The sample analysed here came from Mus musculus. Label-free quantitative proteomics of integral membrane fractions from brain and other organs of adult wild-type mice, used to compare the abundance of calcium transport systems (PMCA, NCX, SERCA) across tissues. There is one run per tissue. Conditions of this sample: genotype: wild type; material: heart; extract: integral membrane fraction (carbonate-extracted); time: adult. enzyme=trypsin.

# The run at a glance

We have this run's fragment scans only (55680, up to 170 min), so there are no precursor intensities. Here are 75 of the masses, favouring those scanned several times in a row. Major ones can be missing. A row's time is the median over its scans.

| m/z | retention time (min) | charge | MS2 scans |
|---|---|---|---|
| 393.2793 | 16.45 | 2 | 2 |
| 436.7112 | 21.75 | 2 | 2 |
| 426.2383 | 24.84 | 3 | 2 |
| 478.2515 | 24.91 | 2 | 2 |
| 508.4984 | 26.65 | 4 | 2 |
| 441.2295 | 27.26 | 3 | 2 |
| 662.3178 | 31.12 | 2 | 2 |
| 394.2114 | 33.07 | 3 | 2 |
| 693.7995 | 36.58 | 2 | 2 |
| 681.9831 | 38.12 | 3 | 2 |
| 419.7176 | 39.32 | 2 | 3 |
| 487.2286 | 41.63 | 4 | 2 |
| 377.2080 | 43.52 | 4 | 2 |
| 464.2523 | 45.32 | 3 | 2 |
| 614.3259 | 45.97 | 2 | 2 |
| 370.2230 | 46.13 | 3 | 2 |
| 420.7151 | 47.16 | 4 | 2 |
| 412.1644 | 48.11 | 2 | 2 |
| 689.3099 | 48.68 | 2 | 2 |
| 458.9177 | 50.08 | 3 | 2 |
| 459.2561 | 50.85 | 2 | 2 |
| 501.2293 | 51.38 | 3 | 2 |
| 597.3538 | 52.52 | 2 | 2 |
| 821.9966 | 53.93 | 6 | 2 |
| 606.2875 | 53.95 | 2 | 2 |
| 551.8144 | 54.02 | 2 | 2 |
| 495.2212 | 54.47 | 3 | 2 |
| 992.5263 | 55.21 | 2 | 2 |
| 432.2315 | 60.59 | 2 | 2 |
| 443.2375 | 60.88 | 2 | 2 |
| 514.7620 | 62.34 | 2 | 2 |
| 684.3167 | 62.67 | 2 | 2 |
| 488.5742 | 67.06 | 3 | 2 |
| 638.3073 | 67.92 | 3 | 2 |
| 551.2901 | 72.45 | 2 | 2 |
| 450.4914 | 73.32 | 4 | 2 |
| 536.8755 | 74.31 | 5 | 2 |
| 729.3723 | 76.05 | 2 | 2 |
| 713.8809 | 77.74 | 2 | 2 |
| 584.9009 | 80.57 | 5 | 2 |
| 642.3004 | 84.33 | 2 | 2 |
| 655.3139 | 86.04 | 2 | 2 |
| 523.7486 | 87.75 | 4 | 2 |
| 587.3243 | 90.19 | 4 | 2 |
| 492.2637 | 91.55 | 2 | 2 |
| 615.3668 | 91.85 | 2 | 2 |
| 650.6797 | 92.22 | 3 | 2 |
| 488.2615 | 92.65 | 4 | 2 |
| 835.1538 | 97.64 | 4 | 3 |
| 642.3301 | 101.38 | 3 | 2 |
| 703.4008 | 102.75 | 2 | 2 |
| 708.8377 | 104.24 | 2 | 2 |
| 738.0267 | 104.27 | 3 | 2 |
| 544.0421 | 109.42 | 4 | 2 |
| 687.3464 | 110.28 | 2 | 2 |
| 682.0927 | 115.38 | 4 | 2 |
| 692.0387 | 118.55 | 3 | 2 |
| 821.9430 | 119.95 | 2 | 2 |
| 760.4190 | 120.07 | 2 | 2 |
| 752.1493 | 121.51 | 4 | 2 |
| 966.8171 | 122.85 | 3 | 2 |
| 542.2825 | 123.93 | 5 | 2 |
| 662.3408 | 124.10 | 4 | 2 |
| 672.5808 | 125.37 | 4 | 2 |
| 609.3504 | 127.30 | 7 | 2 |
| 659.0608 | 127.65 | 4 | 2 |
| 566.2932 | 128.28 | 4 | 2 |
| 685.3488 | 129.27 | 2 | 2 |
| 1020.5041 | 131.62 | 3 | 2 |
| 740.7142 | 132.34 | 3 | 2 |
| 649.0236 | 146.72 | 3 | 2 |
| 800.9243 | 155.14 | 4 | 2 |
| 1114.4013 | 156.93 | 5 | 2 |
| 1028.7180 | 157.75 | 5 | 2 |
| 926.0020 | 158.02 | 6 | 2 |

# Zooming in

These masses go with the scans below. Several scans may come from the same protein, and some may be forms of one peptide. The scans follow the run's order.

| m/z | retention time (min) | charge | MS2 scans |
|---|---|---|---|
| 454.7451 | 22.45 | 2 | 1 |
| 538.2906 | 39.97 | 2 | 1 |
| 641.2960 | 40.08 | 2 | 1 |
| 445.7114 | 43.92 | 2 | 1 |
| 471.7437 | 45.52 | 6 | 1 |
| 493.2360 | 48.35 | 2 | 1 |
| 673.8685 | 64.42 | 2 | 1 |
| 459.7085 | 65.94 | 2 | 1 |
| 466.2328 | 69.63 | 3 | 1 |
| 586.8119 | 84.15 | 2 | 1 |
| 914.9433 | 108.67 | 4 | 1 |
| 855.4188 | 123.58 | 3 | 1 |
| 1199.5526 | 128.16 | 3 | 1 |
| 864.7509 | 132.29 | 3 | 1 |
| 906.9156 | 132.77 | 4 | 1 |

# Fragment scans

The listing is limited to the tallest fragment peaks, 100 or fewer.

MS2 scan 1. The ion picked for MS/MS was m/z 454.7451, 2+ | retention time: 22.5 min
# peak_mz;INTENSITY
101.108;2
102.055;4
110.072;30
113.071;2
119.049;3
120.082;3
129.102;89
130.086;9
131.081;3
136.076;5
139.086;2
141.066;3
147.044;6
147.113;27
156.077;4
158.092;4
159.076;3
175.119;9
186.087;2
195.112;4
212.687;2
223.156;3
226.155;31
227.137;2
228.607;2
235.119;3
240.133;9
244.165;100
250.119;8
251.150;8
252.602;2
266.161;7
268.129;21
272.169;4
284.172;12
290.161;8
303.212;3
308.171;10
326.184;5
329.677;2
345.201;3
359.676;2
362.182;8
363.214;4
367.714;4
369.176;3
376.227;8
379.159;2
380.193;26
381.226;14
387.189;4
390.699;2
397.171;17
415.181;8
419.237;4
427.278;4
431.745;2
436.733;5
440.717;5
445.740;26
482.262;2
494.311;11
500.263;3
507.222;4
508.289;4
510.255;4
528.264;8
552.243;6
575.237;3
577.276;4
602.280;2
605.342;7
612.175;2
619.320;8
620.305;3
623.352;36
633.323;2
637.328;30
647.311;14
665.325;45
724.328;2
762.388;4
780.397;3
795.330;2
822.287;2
Possible peptides:
1) [Formyl]-EKELHPK - 90%
Annotated peaks: 244.165: y2+ | 129.102: y1-H2O+ | 665.325: b5+ | 623.352: y5+ | 226.155: y2-H2O+ | 110.072: Imm-H | 637.328: a5+ | 147.113: y1+ | 445.740: precursor-H2O++ | 380.193: ELH internal | 268.129: b2-H2O+ | 397.171: b3-H2O+ | 647.311: b5-H2O+ | 381.226: y3+ | 494.311: y4+ | 130.086: y1-NH3+ | 528.264: b4+ | 415.181: b3+ | 251.150: LH internal | 376.227: y6++ | 362.182: ELH-H2O internal | 605.342: y5-H2O+ | 102.055: Imm-E | 367.714: y6-NH3++ | 762.388: b6+ | 508.289: KELH internal | 510.255: b4-H2O+ | 363.214: y3-H2O+ | 387.189: a3+ | 235.119: HP internal | 223.156: LH-CO internal | 101.108: Imm-K | 227.137: y2-NH3+

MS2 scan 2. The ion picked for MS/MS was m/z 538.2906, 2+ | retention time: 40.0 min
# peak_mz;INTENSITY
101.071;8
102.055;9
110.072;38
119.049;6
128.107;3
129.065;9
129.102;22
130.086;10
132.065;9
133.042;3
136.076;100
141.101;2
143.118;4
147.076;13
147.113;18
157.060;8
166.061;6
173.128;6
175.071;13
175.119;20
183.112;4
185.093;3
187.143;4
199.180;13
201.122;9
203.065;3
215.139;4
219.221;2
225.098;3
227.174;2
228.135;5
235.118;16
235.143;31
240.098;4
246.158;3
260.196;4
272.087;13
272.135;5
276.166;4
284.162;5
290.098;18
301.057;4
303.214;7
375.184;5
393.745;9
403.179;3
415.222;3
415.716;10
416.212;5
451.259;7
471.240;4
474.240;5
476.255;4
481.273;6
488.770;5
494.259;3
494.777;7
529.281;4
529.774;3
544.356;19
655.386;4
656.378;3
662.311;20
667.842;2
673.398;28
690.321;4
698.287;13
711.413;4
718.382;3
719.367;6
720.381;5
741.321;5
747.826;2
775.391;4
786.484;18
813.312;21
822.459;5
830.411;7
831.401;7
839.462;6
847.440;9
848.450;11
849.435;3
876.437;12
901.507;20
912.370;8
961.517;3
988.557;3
Possible peptides:
1) SSDLEQLRK - 99%
Annotated peaks: 673.398: y5+ | 129.102: y1-H2O+ | 901.507: y7+ | 544.356: y4+ | 147.113: y1+ | 786.484: y6+ | 290.098: b3+ | 272.087: b3-H2O+ | 147.076: a2+ | 175.071: b2+ | 130.086: y1-NH3+ | 393.745: y6++ | 102.055: Imm-E | 101.071: Imm-Q | 157.060: b2-H2O+ | 494.777: y8++ | 303.214: y2+ | 451.259: y7++ | 375.184: a4+ | 529.281: precursor-H2O++ | 655.386: y5-H2O+ | 529.774: precursor-NH3++ | 656.378: y5-NH3+ | 403.179: b4+

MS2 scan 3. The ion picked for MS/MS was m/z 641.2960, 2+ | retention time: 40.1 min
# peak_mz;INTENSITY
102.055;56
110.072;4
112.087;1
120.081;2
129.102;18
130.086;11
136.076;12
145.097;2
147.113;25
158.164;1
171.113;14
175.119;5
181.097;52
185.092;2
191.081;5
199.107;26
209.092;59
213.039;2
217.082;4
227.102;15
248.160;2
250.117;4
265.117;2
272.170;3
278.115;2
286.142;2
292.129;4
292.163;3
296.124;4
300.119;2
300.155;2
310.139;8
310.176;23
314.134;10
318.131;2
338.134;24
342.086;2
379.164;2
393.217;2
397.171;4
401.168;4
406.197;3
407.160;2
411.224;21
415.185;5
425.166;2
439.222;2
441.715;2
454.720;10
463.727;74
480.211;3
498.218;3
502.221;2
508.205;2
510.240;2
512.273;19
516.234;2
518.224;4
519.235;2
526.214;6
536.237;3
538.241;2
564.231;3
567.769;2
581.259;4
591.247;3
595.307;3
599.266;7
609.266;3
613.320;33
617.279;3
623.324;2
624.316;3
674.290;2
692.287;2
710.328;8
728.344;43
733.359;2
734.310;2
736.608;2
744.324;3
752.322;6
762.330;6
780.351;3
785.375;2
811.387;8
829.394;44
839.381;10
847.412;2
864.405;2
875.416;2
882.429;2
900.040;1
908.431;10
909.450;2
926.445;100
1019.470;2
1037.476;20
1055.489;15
Possible peptides:
1) EPEPTDTTTYK - 99%
Annotated peaks: 926.445: y8+ | 463.727: y8++ | 209.092: b2-H2O+ | 102.055: a1+ | 829.394: y7+ | 728.344: y6+ | 613.320: y5+ | 199.107: a2+ | 147.113: y1+ | 338.134: b3-H2O+ | 310.176: y2+ | 411.224: y3+ | 1037.476: y9-H2O+ | 512.273: y4+ | 129.102: y1-H2O+ | 1055.489: y9+ | 227.102: b2+ | 136.076: Imm-Y | 130.086: y1-NH3+ | 314.134: PTD internal | 454.720: y8-H2O++ | 908.431: y8-H2O+ | 811.387: y7-H2O+ | 710.328: y6-H2O+ | 415.185: PTDT internal | 296.124: PTD-H2O internal | 217.082: TD internal | 536.237: b5-H2O+ | 617.279: PTDTTT internal | 292.163: y2-H2O+ | 406.197: y7-H2O++ | 595.307: y5-H2O+ | 318.131: TDT internal | 300.119: TDT-H2O internal | 516.234: PTDTT internal | 567.769: y10-H2O++ | 393.217: y3-H2O+ | 265.117: TY internal

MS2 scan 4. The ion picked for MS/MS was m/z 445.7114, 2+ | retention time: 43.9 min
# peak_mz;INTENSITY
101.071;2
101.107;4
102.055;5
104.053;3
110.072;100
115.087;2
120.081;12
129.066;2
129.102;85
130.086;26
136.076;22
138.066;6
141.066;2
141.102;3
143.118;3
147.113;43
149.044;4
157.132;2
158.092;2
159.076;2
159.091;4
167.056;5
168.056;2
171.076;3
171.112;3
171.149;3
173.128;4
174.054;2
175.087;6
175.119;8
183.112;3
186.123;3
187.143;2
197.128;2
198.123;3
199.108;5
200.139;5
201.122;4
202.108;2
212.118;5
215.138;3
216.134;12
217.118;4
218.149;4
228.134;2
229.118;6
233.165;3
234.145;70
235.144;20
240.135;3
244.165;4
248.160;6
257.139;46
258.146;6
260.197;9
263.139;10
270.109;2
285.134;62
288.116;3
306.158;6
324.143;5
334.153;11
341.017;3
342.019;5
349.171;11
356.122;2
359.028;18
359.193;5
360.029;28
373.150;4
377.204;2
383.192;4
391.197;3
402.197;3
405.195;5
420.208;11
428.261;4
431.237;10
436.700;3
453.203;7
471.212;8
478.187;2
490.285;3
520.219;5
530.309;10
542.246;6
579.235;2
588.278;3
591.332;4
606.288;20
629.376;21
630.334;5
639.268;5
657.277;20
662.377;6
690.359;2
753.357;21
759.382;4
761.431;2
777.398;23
Possible peptides:
1) HFWADSK - 99%
Annotated peaks: 110.072: Imm-H | 129.102: y1-H2O+ | 234.145: y2+ | 285.134: b2+ | 257.139: a2+ | 147.113: y1+ | 130.086: y1-NH3+ | 753.357: y6+ | 606.288: y5+ | 657.277: b5+ | 120.081: Imm-F | 216.134: y2-H2O+ | 420.208: y4+ | 349.171: y3+ | 334.153: FW internal | 471.212: b3+ | 453.203: b3-H2O+ | 542.246: b4+ | 306.158: FW-CO internal | 639.268: b5-H2O+ | 520.219: FWAD internal | 373.150: WAD internal | 101.107: Imm-K | 159.091: Imm-W | 217.118: y2-NH3+ | 588.278: y5-H2O+ | 402.197: y4-H2O+

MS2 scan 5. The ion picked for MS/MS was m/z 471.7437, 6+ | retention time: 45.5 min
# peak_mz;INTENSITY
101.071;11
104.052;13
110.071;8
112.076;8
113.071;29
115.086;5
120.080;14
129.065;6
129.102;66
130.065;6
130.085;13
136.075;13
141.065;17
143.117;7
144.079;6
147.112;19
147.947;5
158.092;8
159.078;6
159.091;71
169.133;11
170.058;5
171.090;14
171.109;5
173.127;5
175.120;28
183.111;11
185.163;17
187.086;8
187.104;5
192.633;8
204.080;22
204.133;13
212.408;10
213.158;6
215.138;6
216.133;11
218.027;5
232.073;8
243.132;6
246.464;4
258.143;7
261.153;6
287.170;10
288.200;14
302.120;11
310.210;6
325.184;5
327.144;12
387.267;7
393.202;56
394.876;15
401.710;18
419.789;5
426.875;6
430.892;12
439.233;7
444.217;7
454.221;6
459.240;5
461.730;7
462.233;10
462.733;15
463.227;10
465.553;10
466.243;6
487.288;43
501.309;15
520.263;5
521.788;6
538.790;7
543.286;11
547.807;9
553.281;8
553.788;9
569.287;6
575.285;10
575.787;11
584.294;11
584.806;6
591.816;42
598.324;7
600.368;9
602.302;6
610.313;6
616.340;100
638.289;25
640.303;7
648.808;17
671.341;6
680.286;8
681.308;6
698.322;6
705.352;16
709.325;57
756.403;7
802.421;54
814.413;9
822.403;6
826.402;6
Possible peptides:
1) SKPVTSRPQSSEMLEQNVKEEHQR isolated at M+1 - 65%
Annotated peaks: 175.120: y1+ | 648.808: y10++ | 705.352: y11++ | 104.052: Imm-M | 584.294: y9++ | 216.133: b2+ | 575.787: y9-NH3++ | 101.071: Imm-Q | 575.285: y9-H2O++ | 553.281: b15+++ | 110.071: Imm-H | 158.092: y1-NH3+ | 640.303: y10-NH3++ | 698.322: y5+ | 569.287: y4+ | 826.402: y6+ | 681.308: y5-NH3+ | 520.263: y8++

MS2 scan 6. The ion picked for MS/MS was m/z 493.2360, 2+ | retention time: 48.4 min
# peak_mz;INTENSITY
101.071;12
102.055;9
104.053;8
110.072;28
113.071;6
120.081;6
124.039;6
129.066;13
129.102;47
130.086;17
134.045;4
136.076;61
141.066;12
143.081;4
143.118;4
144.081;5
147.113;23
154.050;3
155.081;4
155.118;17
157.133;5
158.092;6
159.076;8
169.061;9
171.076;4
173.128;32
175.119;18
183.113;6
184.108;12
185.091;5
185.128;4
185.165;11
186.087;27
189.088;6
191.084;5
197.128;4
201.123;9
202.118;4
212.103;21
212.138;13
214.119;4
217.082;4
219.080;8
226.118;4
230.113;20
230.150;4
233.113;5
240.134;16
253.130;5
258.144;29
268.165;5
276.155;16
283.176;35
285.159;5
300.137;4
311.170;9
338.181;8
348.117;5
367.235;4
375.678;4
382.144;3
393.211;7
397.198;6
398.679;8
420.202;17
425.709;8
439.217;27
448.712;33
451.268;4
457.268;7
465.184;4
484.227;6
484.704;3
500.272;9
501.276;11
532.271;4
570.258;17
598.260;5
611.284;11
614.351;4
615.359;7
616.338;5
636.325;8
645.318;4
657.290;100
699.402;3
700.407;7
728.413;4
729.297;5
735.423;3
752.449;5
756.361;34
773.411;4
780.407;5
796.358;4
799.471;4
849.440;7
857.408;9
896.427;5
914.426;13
Possible peptides: unidentified

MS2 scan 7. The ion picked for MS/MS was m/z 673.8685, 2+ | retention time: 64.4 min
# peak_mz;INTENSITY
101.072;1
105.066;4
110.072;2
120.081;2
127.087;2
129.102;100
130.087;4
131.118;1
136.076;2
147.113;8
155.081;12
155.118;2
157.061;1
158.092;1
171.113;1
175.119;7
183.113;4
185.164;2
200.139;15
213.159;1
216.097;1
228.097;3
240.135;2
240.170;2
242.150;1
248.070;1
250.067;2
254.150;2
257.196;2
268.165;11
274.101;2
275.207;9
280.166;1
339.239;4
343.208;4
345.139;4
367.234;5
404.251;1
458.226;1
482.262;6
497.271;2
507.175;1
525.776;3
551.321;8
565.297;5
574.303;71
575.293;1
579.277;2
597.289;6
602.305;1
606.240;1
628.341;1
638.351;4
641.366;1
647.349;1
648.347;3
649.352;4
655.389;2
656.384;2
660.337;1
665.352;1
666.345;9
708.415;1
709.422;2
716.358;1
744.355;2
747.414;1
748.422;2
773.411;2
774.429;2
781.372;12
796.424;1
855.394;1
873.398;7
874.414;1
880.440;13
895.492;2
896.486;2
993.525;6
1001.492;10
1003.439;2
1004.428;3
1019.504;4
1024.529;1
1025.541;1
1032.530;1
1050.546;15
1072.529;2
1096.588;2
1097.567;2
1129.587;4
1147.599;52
Possible peptides: not identified

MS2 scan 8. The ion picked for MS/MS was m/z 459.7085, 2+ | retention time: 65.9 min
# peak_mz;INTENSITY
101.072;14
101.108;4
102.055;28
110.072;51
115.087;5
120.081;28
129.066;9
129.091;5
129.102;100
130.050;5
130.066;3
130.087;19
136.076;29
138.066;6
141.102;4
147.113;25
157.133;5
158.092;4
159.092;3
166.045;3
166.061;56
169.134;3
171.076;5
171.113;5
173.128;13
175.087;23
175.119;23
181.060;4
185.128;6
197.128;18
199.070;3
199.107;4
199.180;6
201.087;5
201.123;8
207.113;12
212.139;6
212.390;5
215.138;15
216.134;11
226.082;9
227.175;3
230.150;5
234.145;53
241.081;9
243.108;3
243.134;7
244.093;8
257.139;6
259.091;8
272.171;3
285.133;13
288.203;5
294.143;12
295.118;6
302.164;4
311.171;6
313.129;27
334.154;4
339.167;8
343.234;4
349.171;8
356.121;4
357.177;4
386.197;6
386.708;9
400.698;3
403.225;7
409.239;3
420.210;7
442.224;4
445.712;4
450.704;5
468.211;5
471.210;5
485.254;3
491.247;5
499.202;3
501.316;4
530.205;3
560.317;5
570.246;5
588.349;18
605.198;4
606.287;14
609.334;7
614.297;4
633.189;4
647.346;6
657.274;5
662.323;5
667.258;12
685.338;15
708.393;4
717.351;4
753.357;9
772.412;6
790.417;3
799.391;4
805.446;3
Relative to scan 4, the neutral mass is about 27.99 Da heavier. Shared peaks include that scan's y1+, y2+, y3+, y4+, y5+ and y6+. Moved by the same mass: scan 4's b2+ to 313.129, b4+ to 570.246.
Possible peptides:
1) [Formyl]-HFWADSK - 90%
Annotated peaks: 129.102: y1-H2O+ | 166.061: b1+ | 234.145: y2+ | 110.072: Imm-H | 120.081: Imm-F | 313.129: b2+ | 147.113: y1+ | 130.087: y1-NH3+ | 606.287: y5+ | 285.133: a2+ | 667.258: b5-H2O+ | 216.134: y2-H2O+ | 753.357: y6+ | 349.171: y3+ | 420.210: y4+ | 295.118: b2-H2O+ | 138.066: a1+ | 471.210: a3+ | 450.704: precursor-H2O++ | 570.246: b4+ | 101.108: Imm-K | 159.092: Imm-W

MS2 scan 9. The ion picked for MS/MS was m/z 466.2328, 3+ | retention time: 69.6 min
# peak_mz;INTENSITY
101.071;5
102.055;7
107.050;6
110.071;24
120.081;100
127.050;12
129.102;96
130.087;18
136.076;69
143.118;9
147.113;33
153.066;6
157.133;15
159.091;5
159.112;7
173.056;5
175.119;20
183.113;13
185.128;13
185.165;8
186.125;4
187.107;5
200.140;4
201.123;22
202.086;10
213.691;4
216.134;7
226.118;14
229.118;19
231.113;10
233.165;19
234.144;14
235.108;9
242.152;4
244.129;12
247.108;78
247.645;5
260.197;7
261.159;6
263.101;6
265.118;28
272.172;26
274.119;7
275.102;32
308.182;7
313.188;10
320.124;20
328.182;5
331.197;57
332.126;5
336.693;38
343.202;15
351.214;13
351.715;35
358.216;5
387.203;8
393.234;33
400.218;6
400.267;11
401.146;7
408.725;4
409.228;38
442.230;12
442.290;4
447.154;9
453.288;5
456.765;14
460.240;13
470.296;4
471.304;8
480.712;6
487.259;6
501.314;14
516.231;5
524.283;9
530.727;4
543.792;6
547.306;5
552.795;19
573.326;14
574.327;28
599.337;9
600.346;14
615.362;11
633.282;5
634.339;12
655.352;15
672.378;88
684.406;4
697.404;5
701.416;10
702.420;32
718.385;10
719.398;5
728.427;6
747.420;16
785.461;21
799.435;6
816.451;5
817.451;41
Possible peptides:
1) EYGDFLGNTKPR - 99%
Annotated peaks: 120.081: Imm-F | 672.378: y6+ | 136.076: Imm-Y | 336.693: y6++ | 393.234: y7++ | 275.102: b2-H2O+ | 265.118: a2+ | 272.172: y2+ | 785.461: y7+ | 175.119: y1+ | 320.124: GDF internal | 552.795: y10++ | 655.352: y6-NH3+ | 501.314: y4+ | 615.362: y5+ | 400.267: y3+ | 447.154: b4-H2O+ | 524.283: y9++ | 102.055: a1+ | 308.182: y5++ | 543.792: y10-H2O++ | 332.126: b3-H2O+ | 328.182: y6-NH3++

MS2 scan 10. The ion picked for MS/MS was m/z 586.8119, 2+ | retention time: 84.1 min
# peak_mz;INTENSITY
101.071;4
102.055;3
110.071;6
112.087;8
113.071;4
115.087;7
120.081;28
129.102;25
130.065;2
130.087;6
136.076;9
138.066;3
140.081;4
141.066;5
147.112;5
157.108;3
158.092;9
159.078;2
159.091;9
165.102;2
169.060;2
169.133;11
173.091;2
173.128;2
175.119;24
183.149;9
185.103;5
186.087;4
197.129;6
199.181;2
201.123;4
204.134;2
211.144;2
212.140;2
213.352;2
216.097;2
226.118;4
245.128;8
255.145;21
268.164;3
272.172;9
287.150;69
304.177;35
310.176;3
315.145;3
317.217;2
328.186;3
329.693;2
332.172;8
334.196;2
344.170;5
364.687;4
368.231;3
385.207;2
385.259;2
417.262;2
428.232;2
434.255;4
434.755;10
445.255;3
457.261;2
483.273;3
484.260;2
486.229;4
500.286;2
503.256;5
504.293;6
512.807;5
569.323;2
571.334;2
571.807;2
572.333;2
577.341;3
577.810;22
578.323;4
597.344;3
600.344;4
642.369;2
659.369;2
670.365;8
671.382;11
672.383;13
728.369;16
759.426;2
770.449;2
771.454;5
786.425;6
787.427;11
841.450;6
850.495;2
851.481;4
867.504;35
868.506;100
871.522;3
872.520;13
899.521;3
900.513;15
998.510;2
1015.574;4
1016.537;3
Possible peptides:
1) [Formyl]-FRLPQPSSGR - 25%
Annotated peaks: 304.177: a2+ | 120.081: Imm-F | 175.119: y1+ | 577.810: precursor-H2O++ | 728.369: y7+ | 158.092: y1-NH3+ | 112.087: Imm-R-NH3 | 332.172: b2+ | 670.365: b5+ | 841.450: y8+ | 503.256: y5+ | 101.071: Imm-Q | 486.229: y5-NH3+ | 364.687: y7++ | 445.255: b3+ | 315.145: b2-NH3+ | 157.108: y1-H2O+ | 417.262: a3+ | 428.232: b3-NH3+ | 642.369: a5+ | 998.510: b9+

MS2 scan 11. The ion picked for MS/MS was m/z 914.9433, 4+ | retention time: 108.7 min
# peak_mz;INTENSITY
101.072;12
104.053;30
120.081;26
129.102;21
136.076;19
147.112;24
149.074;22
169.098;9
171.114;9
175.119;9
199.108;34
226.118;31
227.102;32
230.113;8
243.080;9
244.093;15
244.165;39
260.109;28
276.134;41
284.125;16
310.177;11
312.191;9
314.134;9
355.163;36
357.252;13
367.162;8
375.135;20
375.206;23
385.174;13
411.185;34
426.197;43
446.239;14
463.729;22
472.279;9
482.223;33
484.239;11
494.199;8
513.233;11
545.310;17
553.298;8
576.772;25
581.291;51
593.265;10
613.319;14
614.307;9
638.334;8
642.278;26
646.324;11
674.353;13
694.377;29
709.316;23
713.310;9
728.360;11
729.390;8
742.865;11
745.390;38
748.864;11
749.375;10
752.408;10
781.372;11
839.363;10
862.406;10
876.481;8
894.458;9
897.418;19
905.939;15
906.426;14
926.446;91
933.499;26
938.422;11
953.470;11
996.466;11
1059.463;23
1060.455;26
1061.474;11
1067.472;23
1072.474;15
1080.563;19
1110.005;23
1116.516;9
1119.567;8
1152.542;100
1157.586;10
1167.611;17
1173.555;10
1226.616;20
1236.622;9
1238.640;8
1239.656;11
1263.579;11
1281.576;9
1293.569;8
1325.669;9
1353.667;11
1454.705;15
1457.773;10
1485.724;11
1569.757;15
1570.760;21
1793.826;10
Relative to scan 3, this peptide measures about 2375.17 Da heavier. Shared peaks include that scan's y1+, y2+, y5+, y6+, y8+ and y8++.
Possible peptides:
1) FQVAVEAPPTDAVLPQEAPADTQEPEPTDTTTYK - 99%
Annotated peaks: 1152.542: y10+ | 926.446: y8+ | 581.291: PPTDAV internal | 426.197: PQEA internal | 276.134: b2+ | 745.390: b7+ | 355.163: PQE internal | 411.185: PPTD internal | 482.223: PPTDA internal | 642.278: PADTQE internal | 120.081: Imm-F | 576.772: y10++ | 147.112: y1+ | 1110.005: y20++ | 375.206: b3+ | 463.729: y8++ | 129.102: y1-H2O+ | 1226.616: b12+ | 136.076: Imm-Y | 897.418: y16++ | 545.310: b5+ | 284.125: PAD internal | 446.239: b4+ | 613.319: y5+ | 674.353: b6+ | 385.174: PTDA internal | 101.072: Imm-Q | 728.360: y6+ | 513.233: PADTQ internal | 1263.579: y11-H2O+ | 1061.474: y19++ | 310.177: y2+ | 484.239: PTDAV internal | 1793.826: y16+ | 314.134: PTD internal | 1281.576: y11+ | 1325.669: b13+

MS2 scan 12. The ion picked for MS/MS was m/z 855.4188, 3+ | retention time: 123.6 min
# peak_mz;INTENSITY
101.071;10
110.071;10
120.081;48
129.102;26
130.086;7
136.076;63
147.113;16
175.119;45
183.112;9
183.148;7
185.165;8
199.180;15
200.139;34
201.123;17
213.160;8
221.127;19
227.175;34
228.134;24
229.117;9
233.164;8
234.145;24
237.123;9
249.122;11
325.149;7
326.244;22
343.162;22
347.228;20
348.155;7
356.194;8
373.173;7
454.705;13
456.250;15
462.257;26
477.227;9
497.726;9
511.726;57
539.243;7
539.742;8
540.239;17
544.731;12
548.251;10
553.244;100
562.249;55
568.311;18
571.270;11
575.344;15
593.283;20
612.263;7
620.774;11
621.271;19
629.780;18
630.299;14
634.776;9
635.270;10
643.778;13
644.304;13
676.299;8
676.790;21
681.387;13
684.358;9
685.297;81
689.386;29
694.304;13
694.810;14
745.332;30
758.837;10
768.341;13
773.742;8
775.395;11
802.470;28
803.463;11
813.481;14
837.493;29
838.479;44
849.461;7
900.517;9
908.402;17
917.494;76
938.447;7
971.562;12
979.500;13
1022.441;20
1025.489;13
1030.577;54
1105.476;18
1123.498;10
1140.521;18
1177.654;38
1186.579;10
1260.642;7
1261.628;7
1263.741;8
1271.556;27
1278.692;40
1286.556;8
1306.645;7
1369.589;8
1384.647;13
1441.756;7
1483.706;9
Possible peptides:
1) NLQHHDYNTYTFLDLNLDLSK - 99%
Annotated peaks: 553.244: b9-H2O++ | 685.297: b11-H2O++ | 917.494: y8+ | 136.076: Imm-Y | 511.726: b8++ | 562.249: b9++ | 1030.577: y9+ | 120.081: Imm-F | 1278.692: y11+ | 1177.654: y10+ | 200.139: a2+ | 745.332: b6+ | 689.386: y6+ | 802.470: y7+ | 129.102: y1-H2O+ | 462.257: y4+ | 234.145: y2+ | 228.134: b2+ | 343.162: DLN internal | 347.228: y3+ | 1022.441: b8+ | 221.127: TF-CO internal | 1105.476: b9-H2O+ | 908.402: b7+ | 201.123: LS internal | 147.113: y1+ | 575.344: y5+ | 694.810: b11++ isotope | 643.778: b10++ | 694.304: b11++ | 454.705: b7++ | 249.122: TF internal | 110.071: Imm-H | 1123.498: b9+ | 101.071: Imm-Q | 758.837: b12-H2O++ | 635.270: b10-NH3++ | 634.776: b10-H2O++ | 183.112: LS-H2O internal | 229.117: LD internal | 1369.589: b11-H2O+ | 356.194: b3+ | 1286.556: b10+ | 130.086: y1-NH3+ | 938.447: b15++ | 1441.756: y12+ | 373.173: b6++

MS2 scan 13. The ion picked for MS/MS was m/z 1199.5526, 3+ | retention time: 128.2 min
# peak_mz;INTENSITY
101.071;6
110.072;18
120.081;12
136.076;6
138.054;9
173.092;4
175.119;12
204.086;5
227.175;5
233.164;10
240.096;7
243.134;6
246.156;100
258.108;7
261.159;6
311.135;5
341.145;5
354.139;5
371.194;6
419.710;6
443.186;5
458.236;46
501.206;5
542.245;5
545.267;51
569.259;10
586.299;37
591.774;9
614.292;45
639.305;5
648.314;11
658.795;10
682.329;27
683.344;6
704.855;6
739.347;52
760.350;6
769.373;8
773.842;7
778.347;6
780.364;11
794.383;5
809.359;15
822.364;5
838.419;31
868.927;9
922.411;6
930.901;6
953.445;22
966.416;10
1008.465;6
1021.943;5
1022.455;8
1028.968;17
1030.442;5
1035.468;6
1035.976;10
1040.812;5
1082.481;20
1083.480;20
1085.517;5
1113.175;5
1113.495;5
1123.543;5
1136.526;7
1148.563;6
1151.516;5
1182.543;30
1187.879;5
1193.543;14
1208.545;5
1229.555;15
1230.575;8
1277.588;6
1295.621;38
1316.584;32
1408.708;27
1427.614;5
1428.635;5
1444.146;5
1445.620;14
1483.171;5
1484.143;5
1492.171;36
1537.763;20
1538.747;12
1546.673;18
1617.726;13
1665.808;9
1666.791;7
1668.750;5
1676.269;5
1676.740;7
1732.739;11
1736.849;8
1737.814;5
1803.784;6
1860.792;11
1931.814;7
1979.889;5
Possible peptides:
1) FLSEHPGGEEVLLEQAGADATESFEDVGHSPDAR - 99%
Annotated peaks: 246.156: y2+ | 739.347: y7+ | 545.267: y5+ | 458.236: y4+ | 614.292: b5+ | 1295.621: b12+ | 586.299: a5+ | 1492.171: y29++ | 1316.584: y12+ | 838.419: y8+ | 1182.543: b11+ | 1408.708: b13+ | 682.329: y6+ | 953.445: y9+ | 1537.763: b14+ | 1083.480: b10+ | 1082.481: y10+ | 110.072: Imm-H | 1546.673: y14+ | 809.359: y15++ | 1229.555: y11+ | 1445.620: y13+ | 1193.543: precursor-H2O+++ | 1617.726: y15+ | 120.081: Imm-F | 175.119: y1+ | 1860.792: y18+ | 648.314: b12++ | 1732.739: y16+ | 233.164: a2+ | 658.795: y12++ | 569.259: PGGEEV internal | 966.416: y19++ | 591.774: b11++ | 1665.808: b15+ | 868.927: b16++ | 769.373: b14++ | 1736.849: b16+ | 773.842: y14++ | 258.108: EQ internal | 1931.814: y19+ | 240.096: EQ-H2O internal | 704.855: b13++ | 419.710: y8++ | 371.194: LEQ internal | 243.134: LE internal | 101.071: Imm-Q | 930.901: y18++ | 1803.784: y17+ | 261.159: b2+ | 227.175: LL internal | 1483.171: y29-H2O++ | 639.305: b12-H2O++ | 341.145: PGGE internal | 1151.516: y22++ | 354.139: SEH internal | 1676.269: b32++ | 1021.943: y20-NH3++ | 1030.442: y20++ | 1668.750: y32++ | 542.245: b10++ | 1427.614: y13-H2O+ | 173.092: AT internal

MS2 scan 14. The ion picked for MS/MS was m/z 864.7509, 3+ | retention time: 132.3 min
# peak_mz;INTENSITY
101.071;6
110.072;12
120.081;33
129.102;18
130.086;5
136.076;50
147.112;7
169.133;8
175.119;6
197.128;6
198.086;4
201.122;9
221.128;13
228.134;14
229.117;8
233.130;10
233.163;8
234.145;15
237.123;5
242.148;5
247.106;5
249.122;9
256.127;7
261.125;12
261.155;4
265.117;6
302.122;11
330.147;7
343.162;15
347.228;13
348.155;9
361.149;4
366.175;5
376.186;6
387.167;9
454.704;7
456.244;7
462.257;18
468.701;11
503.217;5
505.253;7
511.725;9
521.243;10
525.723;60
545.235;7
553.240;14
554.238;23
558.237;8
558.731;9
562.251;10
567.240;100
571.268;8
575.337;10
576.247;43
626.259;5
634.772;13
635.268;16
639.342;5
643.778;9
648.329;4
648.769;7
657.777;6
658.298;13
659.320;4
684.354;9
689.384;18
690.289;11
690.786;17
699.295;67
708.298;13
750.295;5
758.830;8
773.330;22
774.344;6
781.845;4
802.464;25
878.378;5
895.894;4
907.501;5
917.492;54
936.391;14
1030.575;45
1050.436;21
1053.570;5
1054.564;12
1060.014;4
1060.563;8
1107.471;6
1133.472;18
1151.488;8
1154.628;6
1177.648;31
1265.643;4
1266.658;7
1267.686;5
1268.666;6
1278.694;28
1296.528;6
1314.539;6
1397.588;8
Compared with scan 12, the neutral mass is about 28.00 Da heavier. Shared peaks include scan 12's y4+, y5+, y6+, y7+, y8+, y9+, y10+ and y11+. Moved by the same mass, divided by the ion's charge: scan 12's b2+ to 256.127, b6+ to 773.330, b6++ to 387.167, b7+ to 936.391, b7++ to 468.701.
Possible peptides:
1) [Formyl]-NLQHHDYNTYTFLDLNLDLSK - 65%
Annotated peaks: 567.240: b9-H2O++ | 699.295: b11-H2O++ | 525.723: b8++ | 917.492: y8+ | 136.076: Imm-Y | 1030.575: y9+ | 576.247: b9++ | 120.081: Imm-F | 1177.648: y10+ | 1278.694: y11+ | 802.464: y7+ | 773.330: b6+ | 1050.436: b8+ | 462.257: y4+ | 1133.472: b9-H2O+ | 129.102: y1-H2O+ | 689.384: y6+ | 234.145: y2+ | 343.162: DLN internal | 228.134: a2+ | 936.391: b7+ | 221.128: TF-CO internal | 658.298: b5+ | 347.228: y3+ | 708.298: b11++ | 110.072: Imm-H | 261.125: b4++ | 468.701: b7++ | 575.337: y5+ | 521.243: b4+ | 201.122: LS internal | 387.167: b6++ | 249.122: TF internal | 1151.488: b9+ | 1397.588: b11-H2O+ | 229.117: LD internal | 256.127: b2+ | 456.244: LDLN internal | 648.769: b10-H2O++ | 147.112: y1+ | 1314.539: b10+ | 101.071: Imm-Q | 265.117: TY internal | 376.186: FLD internal | 657.777: b10++ | 1296.528: b10-H2O+ | 242.148: LQ internal | 130.086: y1-NH3+ | 247.106: TY-H2O internal | 366.175: b3-H2O+ | 237.123: TY-CO internal | 895.894: b14++ | 781.845: b12++

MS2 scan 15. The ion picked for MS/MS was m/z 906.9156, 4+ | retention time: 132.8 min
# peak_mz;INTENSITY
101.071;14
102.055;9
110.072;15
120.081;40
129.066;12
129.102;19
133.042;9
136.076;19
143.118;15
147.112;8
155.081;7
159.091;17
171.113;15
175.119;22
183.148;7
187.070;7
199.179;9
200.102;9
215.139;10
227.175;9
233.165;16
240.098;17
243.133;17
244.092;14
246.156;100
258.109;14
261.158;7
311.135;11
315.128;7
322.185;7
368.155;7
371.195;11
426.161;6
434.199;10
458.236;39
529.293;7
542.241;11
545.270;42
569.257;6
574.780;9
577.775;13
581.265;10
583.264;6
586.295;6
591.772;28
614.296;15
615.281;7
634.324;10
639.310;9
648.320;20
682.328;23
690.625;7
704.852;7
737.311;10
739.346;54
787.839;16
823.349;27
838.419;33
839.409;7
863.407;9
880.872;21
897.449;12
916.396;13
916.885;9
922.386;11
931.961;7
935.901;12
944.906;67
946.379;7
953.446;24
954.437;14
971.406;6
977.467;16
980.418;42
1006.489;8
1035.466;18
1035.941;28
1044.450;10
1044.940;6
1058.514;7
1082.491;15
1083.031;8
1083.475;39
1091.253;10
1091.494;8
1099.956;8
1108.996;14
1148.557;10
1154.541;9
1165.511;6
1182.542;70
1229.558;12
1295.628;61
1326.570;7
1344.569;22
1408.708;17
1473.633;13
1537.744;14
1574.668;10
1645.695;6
Compared with scan 13, the neutral mass is about 28.00 Da heavier. Recurring here: that scan's y4+, y5+, y6+, y7+, y8+, y9+, y10+ and y11+. Moved by the same mass, divided by the ion's charge: that scan's y12+ to 1344.569, y13+ to 1473.633, y14+ to 1574.668, y14++ to 787.839, y15+ to 1645.695.
Possible peptides:
1) FLSEHPGGEEVLLEQAGADATES[Formyl]FEDVGHSPDAR - 90%
Annotated peaks: 246.156: y2+ | 1182.542: b11+ | 944.906: y18++ | 1295.628: b12+ | 739.346: y7+ | 545.270: y5+ | 980.418: y19++ | 120.081: Imm-F | 1083.475: b10+ | 458.236: y4+ | 838.419: y8+ | 1035.941: y20-NH3++ | 591.772: b11++ | 823.349: y15++ | 953.446: y9+ | 682.328: y6+ | 175.119: y1+ | 1344.569: y12+ | 880.872: y16++ | 648.320: b12++ | 1408.708: b13+ | 243.133: LE internal | 240.098: EQ-H2O internal | 787.839: y14++ | 233.165: a2+ | 614.296: b5+ | 1082.491: y10+ | 110.072: Imm-H | 244.092: GGE internal | 954.437: b9+ | 1537.744: b14+ | 258.109: EQ internal | 101.071: Imm-Q | 916.396: y17++ | 1473.633: y13+ | 935.901: y18-H2O++ | 897.449: b17++ | 1229.558: y11+ | 129.066: AG internal | 542.241: b10++ | 371.195: LEQ internal | 1574.668: y14+ | 1044.450: y20++ | 215.139: LE-CO internal | 737.311: y13++ | 102.055: Imm-E | 227.175: LL internal | 639.310: b12-H2O++ | 199.179: LL-CO internal | 200.102: QA internal | 1154.541: a11+ | 1099.956: y21-H2O++ | 315.128: AGAD internal | 615.281: y11++ | 1326.570: y12-H2O+ | 187.070: GE internal | 155.081: PG internal | 704.852: b13++ | 261.158: b2+ | 1165.511: y22++ | 569.257: PGGEEV internal | 586.295: a5+ | 971.406: y19-H2O++ | 1645.695: y15+

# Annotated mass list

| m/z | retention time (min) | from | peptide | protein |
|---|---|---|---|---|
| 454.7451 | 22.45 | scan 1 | [Formyl]-EKELHPK | Ndufv3 |
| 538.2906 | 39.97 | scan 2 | SSDLEQLRK | Slc30a9 |
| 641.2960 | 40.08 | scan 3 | EPEPTDTTTYK | Ndufv3 |
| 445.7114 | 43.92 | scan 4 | HFWADSK | Cyb5b |
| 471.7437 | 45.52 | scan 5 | SKPVTSRPQSSEMLEQNVKEEHQR isolated at M+1 (uncertain) | Ndufv3, if the peptide is right |
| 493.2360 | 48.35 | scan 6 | no label | - |
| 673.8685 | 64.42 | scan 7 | no label | - |
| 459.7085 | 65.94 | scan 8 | [Formyl]-HFWADSK | Cyb5b |
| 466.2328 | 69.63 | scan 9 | EYGDFLGNTKPR | Slc30a9 |
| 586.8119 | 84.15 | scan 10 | [Formyl]-FRLPQPSSGR (only a guess) | Ndufv3, if the peptide is right |
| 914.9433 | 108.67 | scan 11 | FQVAVEAPPTDAVLPQEAPADTQEPEPTDTTTYK | Ndufv3 |
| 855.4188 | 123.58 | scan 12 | NLQHHDYNTYTFLDLNLDLSK | Ndufv3 |
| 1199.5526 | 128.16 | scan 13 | FLSEHPGGEEVLLEQAGADATESFEDVGHSPDAR | Cyb5b |
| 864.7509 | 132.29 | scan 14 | [Formyl]-NLQHHDYNTYTFLDLNLDLSK (uncertain) | Ndufv3, if the peptide is right |
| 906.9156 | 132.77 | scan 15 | FLSEHPGGEEVLLEQAGADATES[Formyl]FEDVGHSPDAR | Cyb5b |

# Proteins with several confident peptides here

- Scans 1, 3, 11 and 12: 4 peptides of NADH:ubiquinone oxidoreductase core subunit V3 (Ndufv3, Q3U422). These scans cover residues 45-51 and 399-453 of its 468 residues. Scans 5, 10 and 14 may belong here too.
- Scans 2 and 9: 2 peptides of Proton-coupled zinc antiporter SLC30A9, mitochondrial (Slc30a9, Q5IRJ6). These scans cover residues 143-151 and 213-224 of its 567 residues.
- Scans 4, 8, 13 and 15: 2 peptides of Cytochrome b5 type B (Cyb5b, Q9CQX2). These scans cover residues 51-84 and 138-144 of its 146 residues.